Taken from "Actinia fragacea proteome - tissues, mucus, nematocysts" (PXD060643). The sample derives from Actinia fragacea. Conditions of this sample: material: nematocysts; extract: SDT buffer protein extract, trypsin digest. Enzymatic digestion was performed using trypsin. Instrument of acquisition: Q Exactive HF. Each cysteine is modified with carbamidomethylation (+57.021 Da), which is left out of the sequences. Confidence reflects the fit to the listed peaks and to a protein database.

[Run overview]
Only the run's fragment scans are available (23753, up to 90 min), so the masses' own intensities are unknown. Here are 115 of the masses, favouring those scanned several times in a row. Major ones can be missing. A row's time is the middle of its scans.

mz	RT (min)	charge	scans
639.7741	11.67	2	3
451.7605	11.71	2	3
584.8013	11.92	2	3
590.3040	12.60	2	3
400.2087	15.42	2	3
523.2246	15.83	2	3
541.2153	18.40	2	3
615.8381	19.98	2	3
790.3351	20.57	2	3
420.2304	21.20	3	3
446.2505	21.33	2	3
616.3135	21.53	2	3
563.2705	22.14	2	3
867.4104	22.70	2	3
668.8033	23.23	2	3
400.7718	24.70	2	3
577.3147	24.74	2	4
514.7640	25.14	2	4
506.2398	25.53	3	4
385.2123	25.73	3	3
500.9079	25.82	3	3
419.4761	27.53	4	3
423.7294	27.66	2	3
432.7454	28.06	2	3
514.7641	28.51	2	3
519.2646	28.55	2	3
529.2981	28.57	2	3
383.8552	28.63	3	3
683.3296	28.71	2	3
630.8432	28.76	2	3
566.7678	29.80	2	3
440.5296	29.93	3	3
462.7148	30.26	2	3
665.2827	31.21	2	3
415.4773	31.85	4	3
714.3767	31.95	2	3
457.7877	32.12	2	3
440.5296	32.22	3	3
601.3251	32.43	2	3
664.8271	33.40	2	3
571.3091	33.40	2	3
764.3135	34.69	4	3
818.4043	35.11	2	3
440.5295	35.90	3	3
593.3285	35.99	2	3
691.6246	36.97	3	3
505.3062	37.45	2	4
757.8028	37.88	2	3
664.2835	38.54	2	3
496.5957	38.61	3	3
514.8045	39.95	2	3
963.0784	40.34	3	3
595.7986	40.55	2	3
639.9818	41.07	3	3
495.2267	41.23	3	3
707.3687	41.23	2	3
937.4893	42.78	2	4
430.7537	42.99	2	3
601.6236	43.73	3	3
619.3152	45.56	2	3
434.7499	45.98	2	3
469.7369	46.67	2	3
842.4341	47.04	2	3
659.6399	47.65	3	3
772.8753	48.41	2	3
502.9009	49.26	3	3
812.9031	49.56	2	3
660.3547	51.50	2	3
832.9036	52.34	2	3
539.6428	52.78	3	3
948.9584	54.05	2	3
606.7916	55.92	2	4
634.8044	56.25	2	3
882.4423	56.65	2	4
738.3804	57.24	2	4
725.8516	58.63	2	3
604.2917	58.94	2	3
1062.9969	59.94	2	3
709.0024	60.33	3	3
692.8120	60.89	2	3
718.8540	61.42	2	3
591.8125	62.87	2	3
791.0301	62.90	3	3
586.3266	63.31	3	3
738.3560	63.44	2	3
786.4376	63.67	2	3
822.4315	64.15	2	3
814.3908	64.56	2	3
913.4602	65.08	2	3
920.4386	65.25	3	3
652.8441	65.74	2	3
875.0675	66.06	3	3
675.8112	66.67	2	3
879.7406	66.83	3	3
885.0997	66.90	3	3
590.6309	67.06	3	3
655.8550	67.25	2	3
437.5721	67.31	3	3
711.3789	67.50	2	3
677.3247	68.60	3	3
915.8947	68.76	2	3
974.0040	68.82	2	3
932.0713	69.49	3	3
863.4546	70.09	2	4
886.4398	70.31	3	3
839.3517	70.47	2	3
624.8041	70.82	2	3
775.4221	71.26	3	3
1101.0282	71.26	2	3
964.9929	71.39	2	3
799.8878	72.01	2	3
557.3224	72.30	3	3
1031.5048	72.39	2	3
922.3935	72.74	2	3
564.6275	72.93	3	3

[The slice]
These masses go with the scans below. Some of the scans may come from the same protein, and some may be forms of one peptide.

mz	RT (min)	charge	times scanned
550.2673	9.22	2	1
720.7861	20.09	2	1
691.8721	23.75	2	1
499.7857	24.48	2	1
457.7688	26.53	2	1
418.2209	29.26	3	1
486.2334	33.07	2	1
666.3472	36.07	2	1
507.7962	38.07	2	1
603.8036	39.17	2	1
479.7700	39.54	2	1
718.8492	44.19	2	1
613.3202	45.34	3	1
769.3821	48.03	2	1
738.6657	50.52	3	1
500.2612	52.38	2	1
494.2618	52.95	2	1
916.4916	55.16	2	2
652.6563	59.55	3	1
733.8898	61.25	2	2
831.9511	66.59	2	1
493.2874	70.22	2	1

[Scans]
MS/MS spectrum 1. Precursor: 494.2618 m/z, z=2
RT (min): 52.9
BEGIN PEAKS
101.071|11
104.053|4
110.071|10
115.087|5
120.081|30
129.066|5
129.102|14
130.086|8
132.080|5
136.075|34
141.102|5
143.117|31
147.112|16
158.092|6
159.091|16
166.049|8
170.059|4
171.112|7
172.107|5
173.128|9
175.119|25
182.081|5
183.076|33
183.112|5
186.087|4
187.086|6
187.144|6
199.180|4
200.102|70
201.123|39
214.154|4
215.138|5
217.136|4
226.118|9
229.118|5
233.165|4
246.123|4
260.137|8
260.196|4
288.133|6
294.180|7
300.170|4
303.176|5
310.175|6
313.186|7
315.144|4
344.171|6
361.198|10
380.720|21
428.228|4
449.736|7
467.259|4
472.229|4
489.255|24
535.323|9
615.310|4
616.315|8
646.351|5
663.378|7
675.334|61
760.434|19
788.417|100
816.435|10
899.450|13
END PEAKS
Matched peaks:
* 175.119 = y1 +R
* 361.198 = y2 +W
* 489.255 = y3 +Q
* 675.334 = y4 +W
* 788.417 = y5 +L
* 200.102 = b2 +AQ
* 313.186 = b3 +L
* 158.092 = y1-NH3
* 344.171 = y2-NH3
* 472.229 = y3-NH3
* 899.450 = y6-NH3
* 183.076 = b2-NH3
* 172.107 = a2
* 300.170 = int. LW
* 315.144 = int. WQ
* 428.228 = int. QLW
* 101.071 = Imm-Q
* 159.091 = Imm-W
Peptide: AQLWQWR
Confidence in the match: 0.99
Source protein: Malate synthase (LOC116307235, A0A6P8J861, Actinia tenebrosa)

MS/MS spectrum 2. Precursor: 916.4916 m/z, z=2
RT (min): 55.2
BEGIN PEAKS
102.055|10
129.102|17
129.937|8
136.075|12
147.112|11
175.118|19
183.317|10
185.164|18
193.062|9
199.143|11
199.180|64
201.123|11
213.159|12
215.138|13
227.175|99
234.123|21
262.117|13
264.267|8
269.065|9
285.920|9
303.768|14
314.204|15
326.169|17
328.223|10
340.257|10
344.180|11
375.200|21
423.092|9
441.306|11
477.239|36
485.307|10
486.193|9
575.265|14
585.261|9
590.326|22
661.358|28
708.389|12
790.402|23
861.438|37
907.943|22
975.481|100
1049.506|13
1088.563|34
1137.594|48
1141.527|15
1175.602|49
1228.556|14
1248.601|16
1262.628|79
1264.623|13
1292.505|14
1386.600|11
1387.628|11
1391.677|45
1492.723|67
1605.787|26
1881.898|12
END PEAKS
Matched peaks:
* 175.118 = y1 +R
* 477.239 = y4 +NTS
* 590.326 = y5 +I
* 661.358 = y6 +A
* 790.402 = y7 +E
* 861.438 = y8 +A
* 975.481 = y9 +N
* 1088.563 = y10 +I
* 1175.602 = y11 +S
* 1262.628 = y12 +S
* 1391.677 = y13 +E
* 1492.723 = y14 +T
* 1605.787 = y15 +L
* 227.175 = b2 +IL
* 340.257 = b3 +L
* 441.306 = b4 +T
* 199.180 = a2
* 201.123 = int. SI
* 215.138 = int. LT
* 326.169 = int. LTE-H2O
* 328.223 = int. LLT
* 344.180 = int. LTE
* 102.055 = Imm-E
Peptide: ILLTESSINAEAINTSR
Confidence in the match: 0.99
Source protein: Rabankyrin-5-like (LOC116297181, A0A6P8I0Z8, Actinia tenebrosa)

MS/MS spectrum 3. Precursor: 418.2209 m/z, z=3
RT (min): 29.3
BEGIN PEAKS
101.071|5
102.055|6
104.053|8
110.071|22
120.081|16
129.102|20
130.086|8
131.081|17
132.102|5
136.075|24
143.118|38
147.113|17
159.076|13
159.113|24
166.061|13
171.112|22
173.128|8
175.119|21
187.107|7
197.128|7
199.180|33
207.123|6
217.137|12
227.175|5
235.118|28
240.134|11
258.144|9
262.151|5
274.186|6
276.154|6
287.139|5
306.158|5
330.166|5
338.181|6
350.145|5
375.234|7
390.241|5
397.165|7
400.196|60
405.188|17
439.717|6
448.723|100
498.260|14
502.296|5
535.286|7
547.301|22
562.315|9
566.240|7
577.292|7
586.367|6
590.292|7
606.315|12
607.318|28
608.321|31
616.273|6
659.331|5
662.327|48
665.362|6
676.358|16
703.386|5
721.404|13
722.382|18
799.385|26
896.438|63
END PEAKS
Matched peaks:
* 175.119 = y1 +R
* 306.158 = y2 +M
* 547.301 = y4 +LQ
* 662.327 = y5 +D
* 799.385 = y6 +H
* 400.196 = y6²⁺
* 896.438 = y7 +P
* 448.723 = y7²⁺
* 498.260 = y8²⁺ +V
* 577.292 = y10²⁺ +AS
* 171.112 = b2 +VA
* 258.144 = b3 +S
* 439.717 = y7-H2O²⁺
* 240.134 = b3-H2O
* 143.118 = a2
* 131.081 = int. AS-CO
* 159.076 = int. AS
* 159.113 = int. SV-CO
* 187.107 = int. SV
* 197.128 = int. VP
* 207.123 = int. PH-CO
* 235.118 = int. PH
* 350.145 = int. PHD
* 101.071 = Imm-Q
* 104.053 = Imm-M
* 110.071 = Imm-H
Peptide: VASVPHDLQMR
Confidence in the match: 0.99
Source protein: Malate synthase (LOC116307235, A0A6P8J861, Actinia tenebrosa)

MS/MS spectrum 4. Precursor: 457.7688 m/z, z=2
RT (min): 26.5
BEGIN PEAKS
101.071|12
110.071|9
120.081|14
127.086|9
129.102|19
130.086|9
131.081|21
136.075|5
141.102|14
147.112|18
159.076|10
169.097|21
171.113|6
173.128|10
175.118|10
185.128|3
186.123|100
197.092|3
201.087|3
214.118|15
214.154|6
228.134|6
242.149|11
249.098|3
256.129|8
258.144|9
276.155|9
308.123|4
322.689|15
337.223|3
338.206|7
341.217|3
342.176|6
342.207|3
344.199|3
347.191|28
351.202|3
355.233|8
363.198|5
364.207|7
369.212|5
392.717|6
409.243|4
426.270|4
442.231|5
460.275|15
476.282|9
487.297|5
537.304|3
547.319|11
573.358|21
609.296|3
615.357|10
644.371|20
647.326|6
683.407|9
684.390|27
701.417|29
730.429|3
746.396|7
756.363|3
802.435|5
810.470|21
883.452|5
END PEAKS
Matched peaks:
* 147.112 = y1 +K
* 276.155 = y2 +E
* 347.191 = y3 +A
* 460.275 = y4 +I
* 573.358 = y5 +L
* 701.417 = y6 +Q
* 214.118 = b2 +NV
* 342.176 = b3 +Q
* 129.102 = y1-H2O
* 130.086 = y1-NH3
* 258.144 = y2-H2O
* 683.407 = y6-H2O
* 684.390 = y6-NH3
* 342.207 = y6-H2O²⁺
* 197.092 = b2-NH3
* 186.123 = a2
* 185.128 = int. IA
* 201.087 = int. AE
* 214.154 = int. QL-CO
* 228.134 = int. VQ
* 242.149 = int. QL
* 341.217 = int. VQL
* 355.233 = int. QLI
* 426.270 = int. QLIA
* 101.071 = Imm-Q
Peptide: NVQLIAEK
Confidence in the match: 0.99
Source protein: Heterogeneous nuclear ribonucleoproteins A2/B1-like (LOC116286583, A0A6P8H0W0, Actinia tenebrosa)
Likely co-fragmented peptide: LGTPALTSR/2 at m/z 458.27, with b2 171.113, y1 175.118, y3 363.198, b4 369.212, y4 476.282, y5 547.319, y6 644.371, y8 802.435

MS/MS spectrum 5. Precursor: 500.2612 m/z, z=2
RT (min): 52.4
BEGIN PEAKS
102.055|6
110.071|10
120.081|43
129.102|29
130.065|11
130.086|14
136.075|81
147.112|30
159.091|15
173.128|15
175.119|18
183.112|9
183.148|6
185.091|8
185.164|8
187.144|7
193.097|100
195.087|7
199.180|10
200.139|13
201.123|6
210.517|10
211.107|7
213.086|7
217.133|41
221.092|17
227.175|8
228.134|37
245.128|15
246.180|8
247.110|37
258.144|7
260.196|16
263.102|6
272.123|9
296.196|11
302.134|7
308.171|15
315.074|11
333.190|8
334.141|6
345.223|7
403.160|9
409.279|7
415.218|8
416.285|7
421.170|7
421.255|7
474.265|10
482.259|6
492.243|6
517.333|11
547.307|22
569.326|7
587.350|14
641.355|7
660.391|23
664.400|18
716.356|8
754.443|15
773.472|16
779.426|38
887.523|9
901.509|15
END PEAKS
Matched peaks:
* 147.112 = y1 +K
* 260.196 = y2 +L
* 416.285 = y4 +GV
* 517.333 = y5 +T
* 664.400 = y6 +F
* 779.426 = y7 +D
* 221.092 = b2 +GY
* 129.102 = y1-H2O
* 130.086 = y1-NH3
* 193.097 = a2
* 258.144 = int. TGV
* 421.170 = int. DFTG
* 120.081 = Imm-F
* 136.075 = Imm-Y
Peptide: GYDFTGVLK
Confidence in the match: 0.99
Source protein: EH domain-containing protein 3-like (LOC116288121, A0A6P8H2U9, Actinia tenebrosa)
Likely co-fragmented peptide: LNIISDVVK/2 at m/z 500.81, with b2 228.134, y2 246.180, y5 547.307, y6 660.391, y7 773.472, y8 887.523

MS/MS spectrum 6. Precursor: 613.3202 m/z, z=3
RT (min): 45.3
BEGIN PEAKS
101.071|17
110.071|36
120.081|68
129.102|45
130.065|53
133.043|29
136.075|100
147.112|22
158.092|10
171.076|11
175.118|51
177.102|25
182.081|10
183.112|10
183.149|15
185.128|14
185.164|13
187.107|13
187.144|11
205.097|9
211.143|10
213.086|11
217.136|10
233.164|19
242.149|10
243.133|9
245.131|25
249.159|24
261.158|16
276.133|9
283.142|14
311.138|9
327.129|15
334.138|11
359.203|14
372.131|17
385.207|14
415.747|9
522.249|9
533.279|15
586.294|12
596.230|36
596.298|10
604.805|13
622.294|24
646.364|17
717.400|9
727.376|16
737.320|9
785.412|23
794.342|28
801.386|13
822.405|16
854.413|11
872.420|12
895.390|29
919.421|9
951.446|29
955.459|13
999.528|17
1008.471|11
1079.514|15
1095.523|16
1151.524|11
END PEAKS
Matched peaks:
* 175.118 = y1 +R
* 622.294 = y5
* 737.320 = y6 +D
* 794.342 = y7 +G
* 895.390 = y8 +T
* 1008.471 = y9 +L
* 1079.514 = y10 +A
* 211.143 = b2 +IP
* 646.364 = b6
* 415.747 = b8²⁺ +LA
* 158.092 = y1-NH3
* 183.149 = a2
* 533.279 = int. PLQGH
* 101.071 = Imm-Q
* 110.071 = Imm-H
Peptide: IPLQGHLALTGDSTQMR
Confidence in the match: 0.90
Source protein: Purple acid phosphatase (LOC116304904, A0A6P8IWZ3, Actinia tenebrosa)

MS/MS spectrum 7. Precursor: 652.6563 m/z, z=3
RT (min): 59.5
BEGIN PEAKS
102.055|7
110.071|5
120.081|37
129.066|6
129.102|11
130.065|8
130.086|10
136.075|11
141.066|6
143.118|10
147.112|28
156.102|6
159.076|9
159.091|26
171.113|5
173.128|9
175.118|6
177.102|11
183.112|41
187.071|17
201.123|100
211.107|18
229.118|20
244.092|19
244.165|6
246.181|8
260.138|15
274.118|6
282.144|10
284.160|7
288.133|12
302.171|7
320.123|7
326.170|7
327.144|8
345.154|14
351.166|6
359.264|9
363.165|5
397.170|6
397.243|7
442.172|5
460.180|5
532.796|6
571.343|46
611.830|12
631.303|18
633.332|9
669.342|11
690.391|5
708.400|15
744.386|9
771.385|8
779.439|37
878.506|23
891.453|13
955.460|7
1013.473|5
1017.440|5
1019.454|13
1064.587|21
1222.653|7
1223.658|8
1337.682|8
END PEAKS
Matched peaks:
* 147.112 = y1 +K
* 246.181 = y2 +V
* 359.264 = y3 +L
* 571.343 = y5 +PD
* 708.400 = y6 +H
* 779.439 = y7 +A
* 878.506 = y8 +V
* 1064.587 = y9 +W
* 532.796 = y9²⁺
* 1222.653 = y11 +GT
* 611.830 = y11²⁺
* 1337.682 = y12 +D
* 669.342 = y12²⁺
* 771.385 = y14²⁺ +GF
* 229.118 = b2 +EV
* 129.102 = y1-H2O
* 130.086 = y1-NH3
* 690.391 = y6-H2O
* 211.107 = b2-H2O
* 282.144 = b3-H2O
* 397.170 = b4-H2O
* 102.055 = a1
* 201.123 = a2
* 141.066 = int. GT-H2O
* 143.118 = int. VA-CO
* 159.076 = int. GT
* 171.113 = int. VA
* 187.071 = int. AD
* 244.092 = int. ADG
* 260.138 = int. TW-CO
* 288.133 = int. TW
* 320.123 = int. DGF
* 326.170 = int. PDL
* 327.144 = int. GTW-H2O
* 345.154 = int. GTW
* 460.180 = int. DGTW
* 110.071 = Imm-H
* 120.081 = Imm-F
* 159.091 = Imm-W
* 1223.658 = y11 M+1
Peptide: EVADGFDGTWVAHPDLVK
Confidence in the match: 0.99
Source protein: Malate synthase (LOC116307235, A0A6P8J861, Actinia tenebrosa)

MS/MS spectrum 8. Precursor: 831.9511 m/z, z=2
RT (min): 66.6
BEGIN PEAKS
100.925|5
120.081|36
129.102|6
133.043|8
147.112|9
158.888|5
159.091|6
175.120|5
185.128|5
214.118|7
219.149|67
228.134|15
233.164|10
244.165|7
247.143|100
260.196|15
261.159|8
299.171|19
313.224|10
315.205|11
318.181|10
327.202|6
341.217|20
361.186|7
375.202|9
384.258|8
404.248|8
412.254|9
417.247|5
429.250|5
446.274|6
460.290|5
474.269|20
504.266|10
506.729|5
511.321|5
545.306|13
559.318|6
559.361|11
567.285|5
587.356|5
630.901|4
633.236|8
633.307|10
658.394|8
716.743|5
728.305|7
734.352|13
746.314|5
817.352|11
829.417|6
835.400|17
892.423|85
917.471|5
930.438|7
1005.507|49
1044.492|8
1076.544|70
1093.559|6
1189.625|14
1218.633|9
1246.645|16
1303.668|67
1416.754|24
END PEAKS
Matched peaks:
* 147.112 = y1 +K
* 260.196 = y2 +I
* 504.266 = y4 +ED
* 633.307 = y5 +E
* 734.352 = y6 +T
* 835.400 = y7 +T
* 892.423 = y8 +G
* 1005.507 = y9 +I
* 1076.544 = y10 +A
* 1189.625 = y11 +I
* 1246.645 = y12 +G
* 1303.668 = y13 +G
* 1416.754 = y14 +I
* 247.143 = b2 +VF
* 417.247 = b4 +IG
* 474.269 = b5 +G
* 587.356 = b6 +I
* 658.394 = b7 +A
* 129.102 = y1-H2O
* 219.149 = a2
* 446.274 = a5
* 559.361 = a6
* 185.128 = int. IA
* 228.134 = int. IGG
* 233.164 = int. FI-CO
* 261.159 = int. FI
* 299.171 = int. GGIA
* 318.181 = int. FIG
* 341.217 = int. IGGI
* 375.202 = int. FIGG
* 120.081 = Imm-F
Peptide: VFIGGIAIGTTEEDIK
Confidence in the match: 0.99
Source protein: Heterogeneous nuclear ribonucleoproteins A2/B1-like (LOC116286583, A0A6P8H0W0, Actinia tenebrosa)

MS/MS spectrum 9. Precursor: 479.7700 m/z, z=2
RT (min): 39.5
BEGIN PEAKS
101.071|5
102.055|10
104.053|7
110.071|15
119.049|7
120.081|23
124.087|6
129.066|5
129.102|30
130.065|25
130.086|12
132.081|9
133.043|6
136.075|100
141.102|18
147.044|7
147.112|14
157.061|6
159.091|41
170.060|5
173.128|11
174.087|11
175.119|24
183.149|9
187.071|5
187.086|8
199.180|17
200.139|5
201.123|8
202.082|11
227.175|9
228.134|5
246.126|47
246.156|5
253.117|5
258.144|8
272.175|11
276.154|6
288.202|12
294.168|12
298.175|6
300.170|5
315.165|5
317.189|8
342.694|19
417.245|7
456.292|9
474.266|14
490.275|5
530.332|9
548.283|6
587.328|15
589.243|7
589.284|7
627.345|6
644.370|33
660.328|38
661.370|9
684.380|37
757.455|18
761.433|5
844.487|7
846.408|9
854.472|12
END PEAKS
Matched peaks:
* 175.119 = y1 +R
* 288.202 = y2 +L
* 417.245 = y3 +E
* 530.332 = y4 +L
* 644.370 = y5 +N
* 757.455 = y6 +L
* 844.487 = y7 +S
* 202.082 = b2 +NS
* 315.165 = b3 +L
* 627.345 = y5-NH3
* 174.087 = a2
* 102.055 = Imm-E
Peptide: NSLNLELR
Confidence in the match: 0.99
Source protein: Rabankyrin-5-like (LOC116297181, A0A6P8I0Z8, Actinia tenebrosa)

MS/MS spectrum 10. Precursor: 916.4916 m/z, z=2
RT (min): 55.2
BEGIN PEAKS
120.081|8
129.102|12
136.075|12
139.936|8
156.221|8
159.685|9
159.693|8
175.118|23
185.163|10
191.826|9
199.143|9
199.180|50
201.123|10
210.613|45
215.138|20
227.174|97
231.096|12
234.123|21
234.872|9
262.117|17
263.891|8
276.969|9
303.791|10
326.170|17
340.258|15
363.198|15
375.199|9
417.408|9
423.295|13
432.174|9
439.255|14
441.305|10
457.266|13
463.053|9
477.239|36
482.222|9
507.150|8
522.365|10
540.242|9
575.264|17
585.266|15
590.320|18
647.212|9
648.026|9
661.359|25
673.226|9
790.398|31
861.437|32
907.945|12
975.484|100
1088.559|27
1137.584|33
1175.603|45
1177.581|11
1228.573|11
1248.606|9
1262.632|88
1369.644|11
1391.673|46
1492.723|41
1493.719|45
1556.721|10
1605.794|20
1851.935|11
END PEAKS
Same precursor as scan 2 and at about the same time. Shared peaks include that scan's y8, y9, y10, y11, y12, y13, y14 and y15.
Matched peaks:
* 175.118 = y1 +R
* 363.198 = y3 +TS
* 477.239 = y4 +N
* 590.320 = y5 +I
* 661.359 = y6 +A
* 790.398 = y7 +E
* 861.437 = y8 +A
* 975.484 = y9 +N
* 1088.559 = y10 +I
* 1175.603 = y11 +S
* 1262.632 = y12 +S
* 1391.673 = y13 +E
* 1492.723 = y14 +T
* 1605.794 = y15 +L
* 227.174 = b2 +IL
* 340.258 = b3 +L
* 441.305 = b4 +T
* 423.295 = b4-H2O
* 199.180 = a2
* 201.123 = int. SI
* 215.138 = int. LT
* 231.096 = int. TE
* 457.266 = int. LLTE
* 1493.719 = y14 M+1
Peptide: ILLTESSINAEAINTSR
Confidence in the match: 0.99
Source protein: Rabankyrin-5-like (LOC116297181, A0A6P8I0Z8, Actinia tenebrosa)

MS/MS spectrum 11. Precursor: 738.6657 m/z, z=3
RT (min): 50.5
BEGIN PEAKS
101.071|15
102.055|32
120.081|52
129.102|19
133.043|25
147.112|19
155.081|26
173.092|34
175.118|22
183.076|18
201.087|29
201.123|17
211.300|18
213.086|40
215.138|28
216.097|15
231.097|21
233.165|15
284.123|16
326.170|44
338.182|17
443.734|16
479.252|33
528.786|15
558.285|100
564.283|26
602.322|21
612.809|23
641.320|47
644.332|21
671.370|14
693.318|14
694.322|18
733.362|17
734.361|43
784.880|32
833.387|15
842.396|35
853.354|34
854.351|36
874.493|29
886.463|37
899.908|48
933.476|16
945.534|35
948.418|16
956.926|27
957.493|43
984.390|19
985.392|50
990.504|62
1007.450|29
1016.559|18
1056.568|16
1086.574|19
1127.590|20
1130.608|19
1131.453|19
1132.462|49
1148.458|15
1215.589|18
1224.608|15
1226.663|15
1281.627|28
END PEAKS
Matched peaks:
* 175.118 = y1 +R
* 602.322 = y5
* 733.362 = y6 +M
* 933.476 = y8 +SL
* 990.504 = y9 +G
* 564.283 = y10²⁺ +H
* 1224.608 = y11 +P
* 612.809 = y11²⁺
* 1281.627 = y12 +G
* 641.320 = y12²⁺
* 734.361 = y13²⁺ +W
* 784.880 = y14²⁺ +T
* 842.396 = y15²⁺ +D
* 899.908 = y16²⁺ +D
* 956.926 = y17²⁺ +N
* 1007.450 = y18²⁺ +T
* 201.087 = b2 +EA
* 833.387 = y15-H2O²⁺
* 948.418 = y17-NH3²⁺
* 183.076 = b2-H2O
* 284.123 = b3-H2O
* 102.055 = a1
* 173.092 = a2
* 101.071 = Imm-Q
Peptide: EATNDDTWGPHGSLMQEVAR
Confidence in the match: 0.99
Source protein: Clathrin interactor 1-like isoform X1 (LOC116292210, A0A6P8HFZ9, Actinia tenebrosa)

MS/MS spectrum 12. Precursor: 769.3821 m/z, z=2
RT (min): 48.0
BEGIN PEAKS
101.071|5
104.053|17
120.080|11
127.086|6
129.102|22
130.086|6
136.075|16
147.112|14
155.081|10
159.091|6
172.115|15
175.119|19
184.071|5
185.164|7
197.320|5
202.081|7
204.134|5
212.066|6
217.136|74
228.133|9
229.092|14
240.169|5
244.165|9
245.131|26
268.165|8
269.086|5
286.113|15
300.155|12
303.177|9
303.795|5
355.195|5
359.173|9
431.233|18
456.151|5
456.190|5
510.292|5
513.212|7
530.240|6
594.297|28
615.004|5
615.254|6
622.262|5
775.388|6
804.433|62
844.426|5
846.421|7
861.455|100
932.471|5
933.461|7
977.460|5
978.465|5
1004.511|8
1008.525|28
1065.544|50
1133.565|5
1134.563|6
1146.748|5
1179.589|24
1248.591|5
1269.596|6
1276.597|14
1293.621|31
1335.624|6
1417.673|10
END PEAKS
Matched peaks:
* 175.119 = y1 +R
* 303.177 = y2 +Q
* 431.233 = y3 +Q
* 594.297 = y4 +Y
* 804.433 = y6 +PI
* 861.455 = y7 +G
* 1008.525 = y8 +F
* 1065.544 = y9 +G
* 1179.589 = y10 +N
* 1293.621 = y11 +N
* 245.131 = b2 +MI
* 359.173 = b3 +N
* 530.240 = b5 +NG
* 844.426 = y7-NH3
* 1276.597 = y11-NH3
* 456.190 = b4-NH3
* 513.212 = b5-NH3
* 217.136 = a2
* 127.086 = int. GP-CO
* 155.081 = int. GP
* 228.133 = int. IN
* 229.092 = int. NN
* 268.165 = int. GPI
* 286.113 = int. NNG
* 101.071 = Imm-Q
* 104.053 = Imm-M
* 120.080 = Imm-F
* 136.075 = Imm-Y
Peptide: MINNGFGPIYQQR
Confidence in the match: 0.99
Source protein: Stimulator of interferon genes protein-like (LOC116292638, A0A6P8HLL9, Actinia tenebrosa)

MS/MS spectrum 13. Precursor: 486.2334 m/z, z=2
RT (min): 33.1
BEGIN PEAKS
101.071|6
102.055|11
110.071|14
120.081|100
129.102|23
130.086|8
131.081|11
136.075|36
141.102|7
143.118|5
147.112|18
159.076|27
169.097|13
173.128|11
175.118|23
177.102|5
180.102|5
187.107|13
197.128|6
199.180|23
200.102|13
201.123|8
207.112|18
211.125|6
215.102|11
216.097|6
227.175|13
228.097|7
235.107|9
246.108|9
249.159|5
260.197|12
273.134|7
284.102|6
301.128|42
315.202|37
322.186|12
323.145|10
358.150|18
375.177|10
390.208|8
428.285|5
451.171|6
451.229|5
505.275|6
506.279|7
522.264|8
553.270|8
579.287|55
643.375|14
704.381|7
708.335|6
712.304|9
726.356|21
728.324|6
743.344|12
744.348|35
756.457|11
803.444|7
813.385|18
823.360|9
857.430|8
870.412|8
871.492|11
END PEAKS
Matched peaks:
* 175.118 = y1 +R
* 322.186 = y2 +F
* 451.229 = y3 +E
* 522.264 = y4 +A
* 579.287 = y5 +G
* 726.356 = y6 +F
* 813.385 = y7 +S
* 870.412 = y8 +G
* 159.076 = b2 +TG
* 246.108 = b3 +S
* 228.097 = b3-H2O
* 131.081 = a2
* 102.055 = Imm-E
* 120.081 = Imm-F
Peptide: TGSFGAEFR
Confidence in the match: 0.99
Source protein: Clathrin interactor 1-like isoform X1 (LOC116292210, A0A6P8HFZ9, Actinia tenebrosa)

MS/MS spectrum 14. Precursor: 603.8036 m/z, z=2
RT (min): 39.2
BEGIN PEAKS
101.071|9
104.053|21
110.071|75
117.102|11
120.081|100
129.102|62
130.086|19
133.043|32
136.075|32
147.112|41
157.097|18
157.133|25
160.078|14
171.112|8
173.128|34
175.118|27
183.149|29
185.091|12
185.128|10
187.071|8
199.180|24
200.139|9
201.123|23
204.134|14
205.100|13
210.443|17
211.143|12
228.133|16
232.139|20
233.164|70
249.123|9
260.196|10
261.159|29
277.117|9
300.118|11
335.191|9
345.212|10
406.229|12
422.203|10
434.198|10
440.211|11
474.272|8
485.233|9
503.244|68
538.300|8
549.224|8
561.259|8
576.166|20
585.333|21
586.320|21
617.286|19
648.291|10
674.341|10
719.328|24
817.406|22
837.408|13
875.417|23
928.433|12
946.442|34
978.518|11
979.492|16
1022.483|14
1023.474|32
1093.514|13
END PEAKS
Matched peaks:
* 147.112 = y1 +K
* 204.134 = y2 +G
* 503.244 = y5 +P(+15.99)AD
* 617.286 = y6 +N
* 946.442 = y9 +ESL
* 1093.514 = y10 +F
* 261.159 = b2 +IF
* 817.406 = b7
* 129.102 = y1-H2O
* 130.086 = y1-NH3
* 485.233 = y5-H2O
* 928.433 = y9-H2O
* 233.164 = a2
* 300.118 = int. P(+15.99)AD
* 120.081 = Imm-F
Peptide: IFESLNP(+15.99)ADGK
Confidence in the match: 0.70
Source protein: EH domain-containing protein 3-like (LOC116288121, A0A6P8H2U9, Actinia tenebrosa), if the peptide is right

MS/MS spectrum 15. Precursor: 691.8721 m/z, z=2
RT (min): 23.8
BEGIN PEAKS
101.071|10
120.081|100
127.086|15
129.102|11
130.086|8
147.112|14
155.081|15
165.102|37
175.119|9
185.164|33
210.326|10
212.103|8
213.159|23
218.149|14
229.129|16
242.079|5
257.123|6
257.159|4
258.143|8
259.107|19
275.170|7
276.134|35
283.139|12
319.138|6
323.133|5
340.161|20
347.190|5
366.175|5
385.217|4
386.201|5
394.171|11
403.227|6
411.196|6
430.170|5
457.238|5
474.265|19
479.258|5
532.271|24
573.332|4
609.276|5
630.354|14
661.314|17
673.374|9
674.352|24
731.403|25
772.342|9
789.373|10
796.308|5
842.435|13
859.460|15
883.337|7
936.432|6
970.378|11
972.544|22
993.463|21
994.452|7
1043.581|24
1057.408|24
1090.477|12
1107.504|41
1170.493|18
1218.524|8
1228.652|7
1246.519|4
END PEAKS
Matched peaks:
* 147.112 = y1 +K
* 275.170 = y2 +Q
* 403.227 = y3 +Q
* 474.265 = y4 +A
* 573.332 = y5 +V
* 630.354 = y6 +G
* 731.403 = y7 +T
* 859.460 = y8 +Q
* 972.544 = y9 +L
* 1043.581 = y10 +A
* 1228.652 = y12 +GQ
* 155.081 = b2 +GP
* 212.103 = b3 +G
* 340.161 = b4 +Q
* 411.196 = b5 +A
* 129.102 = y1-H2O
* 130.086 = y1-NH3
* 257.159 = y2-H2O
* 258.143 = y2-NH3
* 385.217 = y3-H2O
* 386.201 = y3-NH3
* 457.238 = y4-NH3
* 842.435 = y8-NH3
* 323.133 = b4-NH3
* 394.171 = b5-NH3
* 127.086 = a2
* 257.123 = int. GQA
* 283.139 = int. PGQ
* 101.071 = Imm-Q
Peptide: GPGQALQTGVAQQK
Confidence in the match: 0.99
Source protein: Heterogeneous nuclear ribonucleoproteins A2/B1-like (LOC116286583, A0A6P8H0W0, Actinia tenebrosa)
Likely co-fragmented peptide: FQNGFQEGQEAK/2 at m/z 691.82, with y2 218.149, b2 276.134, y3 347.190, y5 532.271, y6 661.314, y7 789.373, y8 936.432, y9 993.463, y10 1107.504

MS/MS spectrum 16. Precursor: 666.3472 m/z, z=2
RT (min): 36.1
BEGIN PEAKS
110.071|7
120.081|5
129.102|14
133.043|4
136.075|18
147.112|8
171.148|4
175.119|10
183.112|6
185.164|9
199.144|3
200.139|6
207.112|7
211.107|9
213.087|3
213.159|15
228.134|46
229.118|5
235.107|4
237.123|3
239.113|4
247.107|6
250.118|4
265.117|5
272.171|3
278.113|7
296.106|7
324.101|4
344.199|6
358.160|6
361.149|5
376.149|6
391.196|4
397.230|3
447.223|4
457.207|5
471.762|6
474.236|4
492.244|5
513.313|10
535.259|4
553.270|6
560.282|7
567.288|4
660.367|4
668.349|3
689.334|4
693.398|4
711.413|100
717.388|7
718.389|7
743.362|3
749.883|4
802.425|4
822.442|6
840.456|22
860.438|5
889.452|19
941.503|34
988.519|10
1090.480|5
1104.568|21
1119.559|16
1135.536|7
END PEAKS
Matched peaks:
* 175.119 = y1 +R
* 513.313 = y4 +PIQ
* 711.413 = y6 +PT
* 840.456 = y7 +E
* 941.503 = y8 +T
* 1104.568 = y9 +Y
* 228.134 = b2 +LN
* 391.196 = b3 +Y
* 492.244 = b4 +T
* 693.398 = y6-H2O
* 822.442 = y7-H2O
* 211.107 = b2-NH3
* 474.236 = b4-H2O
* 200.139 = a2
* 237.123 = int. YT-CO
* 247.107 = int. YT-H2O
* 250.118 = int. NY-CO
* 265.117 = int. YT
* 278.113 = int. NY
* 136.075 = Imm-Y
Peptide: LNYTEPTPIQR
Confidence in the match: 0.90
Source protein: Probable ATP-dependent RNA helicase DDX23 (LOC116303159, A0A6P8INQ2, Actinia tenebrosa)

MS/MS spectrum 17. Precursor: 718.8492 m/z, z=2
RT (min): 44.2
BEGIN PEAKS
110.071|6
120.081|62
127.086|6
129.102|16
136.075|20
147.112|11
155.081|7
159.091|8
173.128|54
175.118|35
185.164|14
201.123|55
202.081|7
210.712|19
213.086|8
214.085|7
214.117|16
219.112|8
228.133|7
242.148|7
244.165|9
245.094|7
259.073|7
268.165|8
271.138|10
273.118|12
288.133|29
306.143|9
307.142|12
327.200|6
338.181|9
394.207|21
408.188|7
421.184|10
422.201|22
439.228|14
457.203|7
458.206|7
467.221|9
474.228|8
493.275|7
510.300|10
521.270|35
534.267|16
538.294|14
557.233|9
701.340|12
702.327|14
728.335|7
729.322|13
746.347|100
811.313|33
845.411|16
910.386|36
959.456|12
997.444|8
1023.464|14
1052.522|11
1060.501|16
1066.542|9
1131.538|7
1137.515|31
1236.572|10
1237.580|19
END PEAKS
Matched peaks:
* 175.118 = y1 +R
* 338.181 = y2 +Y
* 467.221 = y3 +E
* 811.313 = y6 +NDD
* 910.386 = y7 +V
* 1023.464 = y8 +L
* 1137.515 = y9 +N
* 1236.572 = y10 +V
* 201.123 = b2 +TV
* 173.128 = a2
* 327.200 = int. VNL
* 136.075 = Imm-Y
Peptide: TVVNLVNDDEYR
Confidence in the match: 0.90
Source protein: Sodium/calcium exchanger 3-like (LOC116288705, A0A6P8H4W5, Actinia tenebrosa)
Likely co-fragmented peptide: GTFATNVPDLNCK/2 at m/z 718.85, with y1 147.112, b3 306.143, y2 307.142, y3 421.184, y4 534.267, y6 746.347, y7 845.411, y8 959.456, y9 1060.501, y10 1131.538

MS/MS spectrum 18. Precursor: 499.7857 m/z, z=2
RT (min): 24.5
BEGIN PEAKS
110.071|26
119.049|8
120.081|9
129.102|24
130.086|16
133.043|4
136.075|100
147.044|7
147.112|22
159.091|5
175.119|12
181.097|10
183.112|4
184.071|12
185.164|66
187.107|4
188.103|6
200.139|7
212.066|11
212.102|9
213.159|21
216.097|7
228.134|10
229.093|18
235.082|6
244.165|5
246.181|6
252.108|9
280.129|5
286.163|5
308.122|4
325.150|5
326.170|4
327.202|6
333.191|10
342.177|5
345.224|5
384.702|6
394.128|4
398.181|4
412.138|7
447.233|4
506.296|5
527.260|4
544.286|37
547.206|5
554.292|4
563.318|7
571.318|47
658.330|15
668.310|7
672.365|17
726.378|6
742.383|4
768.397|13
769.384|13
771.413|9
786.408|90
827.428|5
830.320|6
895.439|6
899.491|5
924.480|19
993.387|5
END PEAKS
Matched peaks:
* 175.119 = y1 +R
* 345.224 = y3 +VA
* 571.318 = y5 +PE
* 286.163 = y5²⁺
* 672.365 = y6 +T
* 786.408 = y7 +N
* 899.491 = y8 +I
* 213.159 = b2 +VI
* 327.202 = b3 +N
* 554.292 = y5-NH3
* 768.397 = y7-H2O
* 769.384 = y7-NH3
* 384.702 = y7-H2O²⁺
* 185.164 = a2
* 326.170 = int. PEV
Peptide: VINTPEVAR
Confidence in the match: 0.99
Source protein: EH domain-containing protein 3-like (LOC116288121, A0A6P8H2U9, Actinia tenebrosa)

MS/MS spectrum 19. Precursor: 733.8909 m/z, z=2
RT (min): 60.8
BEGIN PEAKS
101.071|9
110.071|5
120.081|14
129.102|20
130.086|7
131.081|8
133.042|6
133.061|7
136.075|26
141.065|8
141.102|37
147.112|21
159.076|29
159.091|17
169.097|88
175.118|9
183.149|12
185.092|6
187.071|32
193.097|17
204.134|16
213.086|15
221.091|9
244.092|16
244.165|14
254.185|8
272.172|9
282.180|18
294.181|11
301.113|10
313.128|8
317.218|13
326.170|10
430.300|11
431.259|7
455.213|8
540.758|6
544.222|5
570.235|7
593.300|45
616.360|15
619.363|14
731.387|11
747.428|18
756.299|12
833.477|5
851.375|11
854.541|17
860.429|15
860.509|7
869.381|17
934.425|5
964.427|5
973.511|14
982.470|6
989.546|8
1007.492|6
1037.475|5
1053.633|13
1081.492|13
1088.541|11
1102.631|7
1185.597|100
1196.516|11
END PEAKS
Matched peaks:
* 147.112 = y1 +K
* 204.134 = y2 +G
* 317.218 = y3 +L
* 430.300 = y4 +I
* 616.360 = y6 +GE
* 731.387 = y7 +D
* 860.429 = y8 +E
* 973.511 = y9 +I
* 1088.541 = y10 +D
* 1185.597 = y11 +P
* 593.300 = y11²⁺
* 169.097 = b2 +AP
* 282.180 = b3 +I
* 1037.475 = b10
* 129.102 = y1-H2O
* 130.086 = y1-NH3
* 141.102 = a2
* 254.185 = a3
* 159.076 = int. GE-CO
* 185.092 = int. PD-CO
* 187.071 = int. GE
* 213.086 = int. PD
* 326.170 = int. IPD
* 455.213 = int. PDIE
* 570.235 = int. PDIED
Peptide: APIPDIEDGEILGK
Confidence in the match: 0.99
Source protein: Sorbitol dehydrogenase-like (LOC116294551, A0A6P8HR32, Actinia tenebrosa)

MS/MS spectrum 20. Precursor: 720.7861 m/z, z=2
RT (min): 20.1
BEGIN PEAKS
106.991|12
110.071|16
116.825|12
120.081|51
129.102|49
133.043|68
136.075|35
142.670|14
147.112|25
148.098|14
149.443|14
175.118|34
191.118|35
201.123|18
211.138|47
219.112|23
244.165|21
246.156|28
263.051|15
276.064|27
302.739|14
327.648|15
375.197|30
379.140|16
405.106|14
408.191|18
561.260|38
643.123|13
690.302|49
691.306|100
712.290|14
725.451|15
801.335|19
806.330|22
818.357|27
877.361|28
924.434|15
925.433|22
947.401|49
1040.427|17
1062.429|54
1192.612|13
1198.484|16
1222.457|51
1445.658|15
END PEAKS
Matched peaks:
* 175.118 = y1 +R
* 246.156 = y2 +A
* 375.197 = y3 +E
* 561.260 = y5 +AD
* 690.302 = y6 +E
* 818.357 = y7 +Q
* 947.401 = y8 +E
* 1062.429 = y9 +D
* 1222.457 = y10 +C
* 219.112 = b2 +FA
* 379.140 = b3 +C
* 801.335 = y7-NH3
* 191.118 = a2
* 276.064 = int. CD
* 405.106 = int. CDE
* 120.081 = Imm-F
* 133.043 = Imm-C(cam)
Peptide: FACDEQEADEAR
Confidence in the match: 0.99
Source protein: LEM domain-containing protein 2 (LOC116297582, A0A6P8HZ84, Actinia tenebrosa)

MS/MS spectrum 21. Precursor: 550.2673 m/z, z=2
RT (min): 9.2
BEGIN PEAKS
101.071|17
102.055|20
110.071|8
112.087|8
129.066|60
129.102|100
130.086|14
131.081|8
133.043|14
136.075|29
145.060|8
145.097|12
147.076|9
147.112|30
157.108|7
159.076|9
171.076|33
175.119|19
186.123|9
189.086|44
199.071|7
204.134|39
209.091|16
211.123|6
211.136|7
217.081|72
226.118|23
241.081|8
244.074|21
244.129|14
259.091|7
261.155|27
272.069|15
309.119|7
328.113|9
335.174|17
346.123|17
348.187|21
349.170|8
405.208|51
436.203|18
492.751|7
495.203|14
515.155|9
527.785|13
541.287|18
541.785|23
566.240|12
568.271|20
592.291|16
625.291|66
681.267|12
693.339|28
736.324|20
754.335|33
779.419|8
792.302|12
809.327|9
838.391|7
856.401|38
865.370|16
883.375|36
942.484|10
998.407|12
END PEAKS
Matched peaks:
* 147.112 = y1 +K
* 349.170 = y3 +SD
* 436.203 = y4 +S
* 592.291 = y6 +GV
* 693.339 = y7 +T
* 856.401 = y8 +Y
* 492.751 = y9²⁺ +K
* 244.129 = b2 +DK
* 838.391 = b8
* 129.102 = y1-H2O
* 130.086 = y1-NH3
* 226.118 = b2-H2O
* 136.075 = Imm-Y
Peptide: DKYTGVSSDK
Confidence in the match: 0.99
Source protein: Clathrin interactor 1-like isoform X1 (LOC116292210, A0A6P8HFZ9, Actinia tenebrosa)

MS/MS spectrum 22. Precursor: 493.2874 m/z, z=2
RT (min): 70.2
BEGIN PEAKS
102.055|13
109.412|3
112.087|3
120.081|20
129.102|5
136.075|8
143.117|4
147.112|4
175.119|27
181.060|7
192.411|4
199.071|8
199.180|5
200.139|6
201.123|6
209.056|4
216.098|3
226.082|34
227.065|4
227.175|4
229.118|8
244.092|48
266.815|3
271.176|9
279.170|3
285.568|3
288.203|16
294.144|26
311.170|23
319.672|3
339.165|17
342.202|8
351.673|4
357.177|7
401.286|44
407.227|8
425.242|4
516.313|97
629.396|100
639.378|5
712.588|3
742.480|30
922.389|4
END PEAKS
Matched peaks:
* 175.119 = y1 +R
* 288.203 = y2 +L
* 401.286 = y3 +I
* 516.313 = y4 +D
* 629.396 = y5 +L
* 742.480 = y6 +I
* 244.092 = b2 +EN
* 357.177 = b3 +I
* 271.176 = y2-NH3
* 226.082 = b2-H2O
* 227.065 = b2-NH3
* 339.165 = b3-H2O
* 102.055 = a1
* 216.098 = a2
* 199.180 = int. IL-CO
* 201.123 = int. LD-CO
* 227.175 = int. IL
* 229.118 = int. LD
* 342.202 = int. ILD
* 112.087 = Imm-R-NH3
Peptide: ENILDILR
Confidence in the match: 0.50
Runners-up: ENIIDILR [0.50]
Source protein: LEM domain-containing protein 2 (LOC116297582, A0A6P8HZ84, Actinia tenebrosa)

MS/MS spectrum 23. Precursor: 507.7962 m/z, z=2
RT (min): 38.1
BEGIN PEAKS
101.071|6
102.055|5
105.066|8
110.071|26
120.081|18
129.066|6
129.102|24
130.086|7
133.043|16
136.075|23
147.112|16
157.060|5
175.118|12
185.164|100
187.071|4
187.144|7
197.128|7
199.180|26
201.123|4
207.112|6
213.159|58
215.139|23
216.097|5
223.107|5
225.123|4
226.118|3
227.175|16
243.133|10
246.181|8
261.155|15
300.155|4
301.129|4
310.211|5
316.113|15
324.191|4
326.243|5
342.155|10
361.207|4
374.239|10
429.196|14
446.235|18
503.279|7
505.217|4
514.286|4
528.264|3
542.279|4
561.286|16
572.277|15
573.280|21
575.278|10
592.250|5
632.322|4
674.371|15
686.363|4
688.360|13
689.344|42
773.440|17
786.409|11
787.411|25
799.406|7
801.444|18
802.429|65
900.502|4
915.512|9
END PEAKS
Matched peaks:
* 147.112 = y1 +K
* 261.155 = y2 +N
* 374.239 = y3 +L
* 503.279 = y4 +E
* 632.322 = y5 +E
* 689.344 = y6 +G
* 802.429 = y7 +L
* 915.512 = y8 +L
* 213.159 = b2 +VL
* 326.243 = b3 +L
* 129.102 = y1-H2O
* 130.086 = y1-NH3
* 185.164 = a2
* 300.155 = int. LGE
* 316.113 = int. GEE
* 429.196 = int. LGEE
* 102.055 = Imm-E
Peptide: VLLGEELNK
Confidence in the match: 0.99
Source protein: Malate synthase (LOC116307235, A0A6P8J861, Actinia tenebrosa)

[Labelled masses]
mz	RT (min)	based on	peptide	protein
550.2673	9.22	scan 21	DKYTGVSSDK	Clathrin interactor 1-like isoform X1 (A0A6P8HFZ9)
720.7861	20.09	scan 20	FACDEQEADEAR	LEM domain-containing protein 2 (A0A6P8HZ84)
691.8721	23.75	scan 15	GPGQALQTGVAQQK	Heterogeneous nuclear ribonucleoproteins A2/B1-like (A0A6P8H0W0)
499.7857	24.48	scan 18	VINTPEVAR	EH domain-containing protein 3-like (A0A6P8H2U9)
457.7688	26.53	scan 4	NVQLIAEK	Heterogeneous nuclear ribonucleoproteins A2/B1-like (A0A6P8H0W0)
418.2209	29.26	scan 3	VASVPHDLQMR	Malate synthase (A0A6P8J861)
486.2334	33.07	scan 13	TGSFGAEFR	Clathrin interactor 1-like isoform X1 (A0A6P8HFZ9)
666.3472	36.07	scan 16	LNYTEPTPIQR	Probable ATP-dependent RNA helicase DDX23 (A0A6P8INQ2)
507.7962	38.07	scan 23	VLLGEELNK	Malate synthase (A0A6P8J861)
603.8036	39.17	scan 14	IFESLNP(+15.99)ADGK (uncertain)	EH domain-containing protein 3-like (A0A6P8H2U9), if the peptide is right
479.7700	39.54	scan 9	NSLNLELR	Rabankyrin-5-like (A0A6P8I0Z8)
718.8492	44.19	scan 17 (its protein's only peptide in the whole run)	TVVNLVNDDEYR	Sodium/calcium exchanger 3-like (A0A6P8H4W5) (rests on one peptide)
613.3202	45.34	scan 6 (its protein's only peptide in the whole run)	IPLQGHLALTGDSTQMR	Purple acid phosphatase (A0A6P8IWZ3) (rests on one peptide)
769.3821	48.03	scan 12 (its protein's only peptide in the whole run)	MINNGFGPIYQQR	Stimulator of interferon genes protein-like (A0A6P8HLL9) (rests on one peptide)
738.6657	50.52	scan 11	EATNDDTWGPHGSLMQEVAR	Clathrin interactor 1-like isoform X1 (A0A6P8HFZ9)
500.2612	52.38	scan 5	GYDFTGVLK	EH domain-containing protein 3-like (A0A6P8H2U9)
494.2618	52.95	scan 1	AQLWQWR	Malate synthase (A0A6P8J861)
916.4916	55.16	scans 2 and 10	ILLTESSINAEAINTSR	Rabankyrin-5-like (A0A6P8I0Z8)
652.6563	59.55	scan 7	EVADGFDGTWVAHPDLVK	Malate synthase (A0A6P8J861)
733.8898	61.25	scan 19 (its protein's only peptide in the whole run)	APIPDIEDGEILGK	Sorbitol dehydrogenase-like (A0A6P8HR32) (rests on one peptide)
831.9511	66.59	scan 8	VFIGGIAIGTTEEDIK	Heterogeneous nuclear ribonucleoproteins A2/B1-like (A0A6P8H0W0)
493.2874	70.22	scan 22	ENILDILR (I or L uncertain)	LEM domain-containing protein 2 (A0A6P8HZ84)

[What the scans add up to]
- Scans 1, 3, 7 and 23: 4 peptides of Malate synthase (LOC116307235, A0A6P8J861, Actinia tenebrosa). These scans cover residues 139-149, 416-433, 517-523 and 541-549 of its 593 residues.
- Scans 2, 9 and 10: 2 peptides of Rabankyrin-5-like (LOC116297181, A0A6P8I0Z8, Actinia tenebrosa). These scans cover residues 401-408 and 1149-1165 of its 1328 residues.
- Scans 4, 8 and 15: 3 peptides of Heterogeneous nuclear ribonucleoproteins A2/B1-like (LOC116286583, A0A6P8H0W0, Actinia tenebrosa). These scans cover residues 92-105, 113-128 and 139-146 of its 410 residues.
- Scans 5 and 18: 2 peptides of EH domain-containing protein 3-like (LOC116288121, A0A6P8H2U9, Actinia tenebrosa). These scans cover residues 168-176 and 243-251 of its 545 residues. Scan 14 may belong here too.
- Scans 11, 13 and 21: 3 peptides of Clathrin interactor 1-like isoform X1 (LOC116292210, A0A6P8HFZ9, Actinia tenebrosa). These scans cover residues 27-46, 154-163 and 216-224 of its 674 residues.
- Scans 20 and 22: 2 peptides of LEM domain-containing protein 2 (LOC116297582, A0A6P8HZ84, Actinia tenebrosa). These scans cover residues 300-311 and 433-440 of its 684 residues.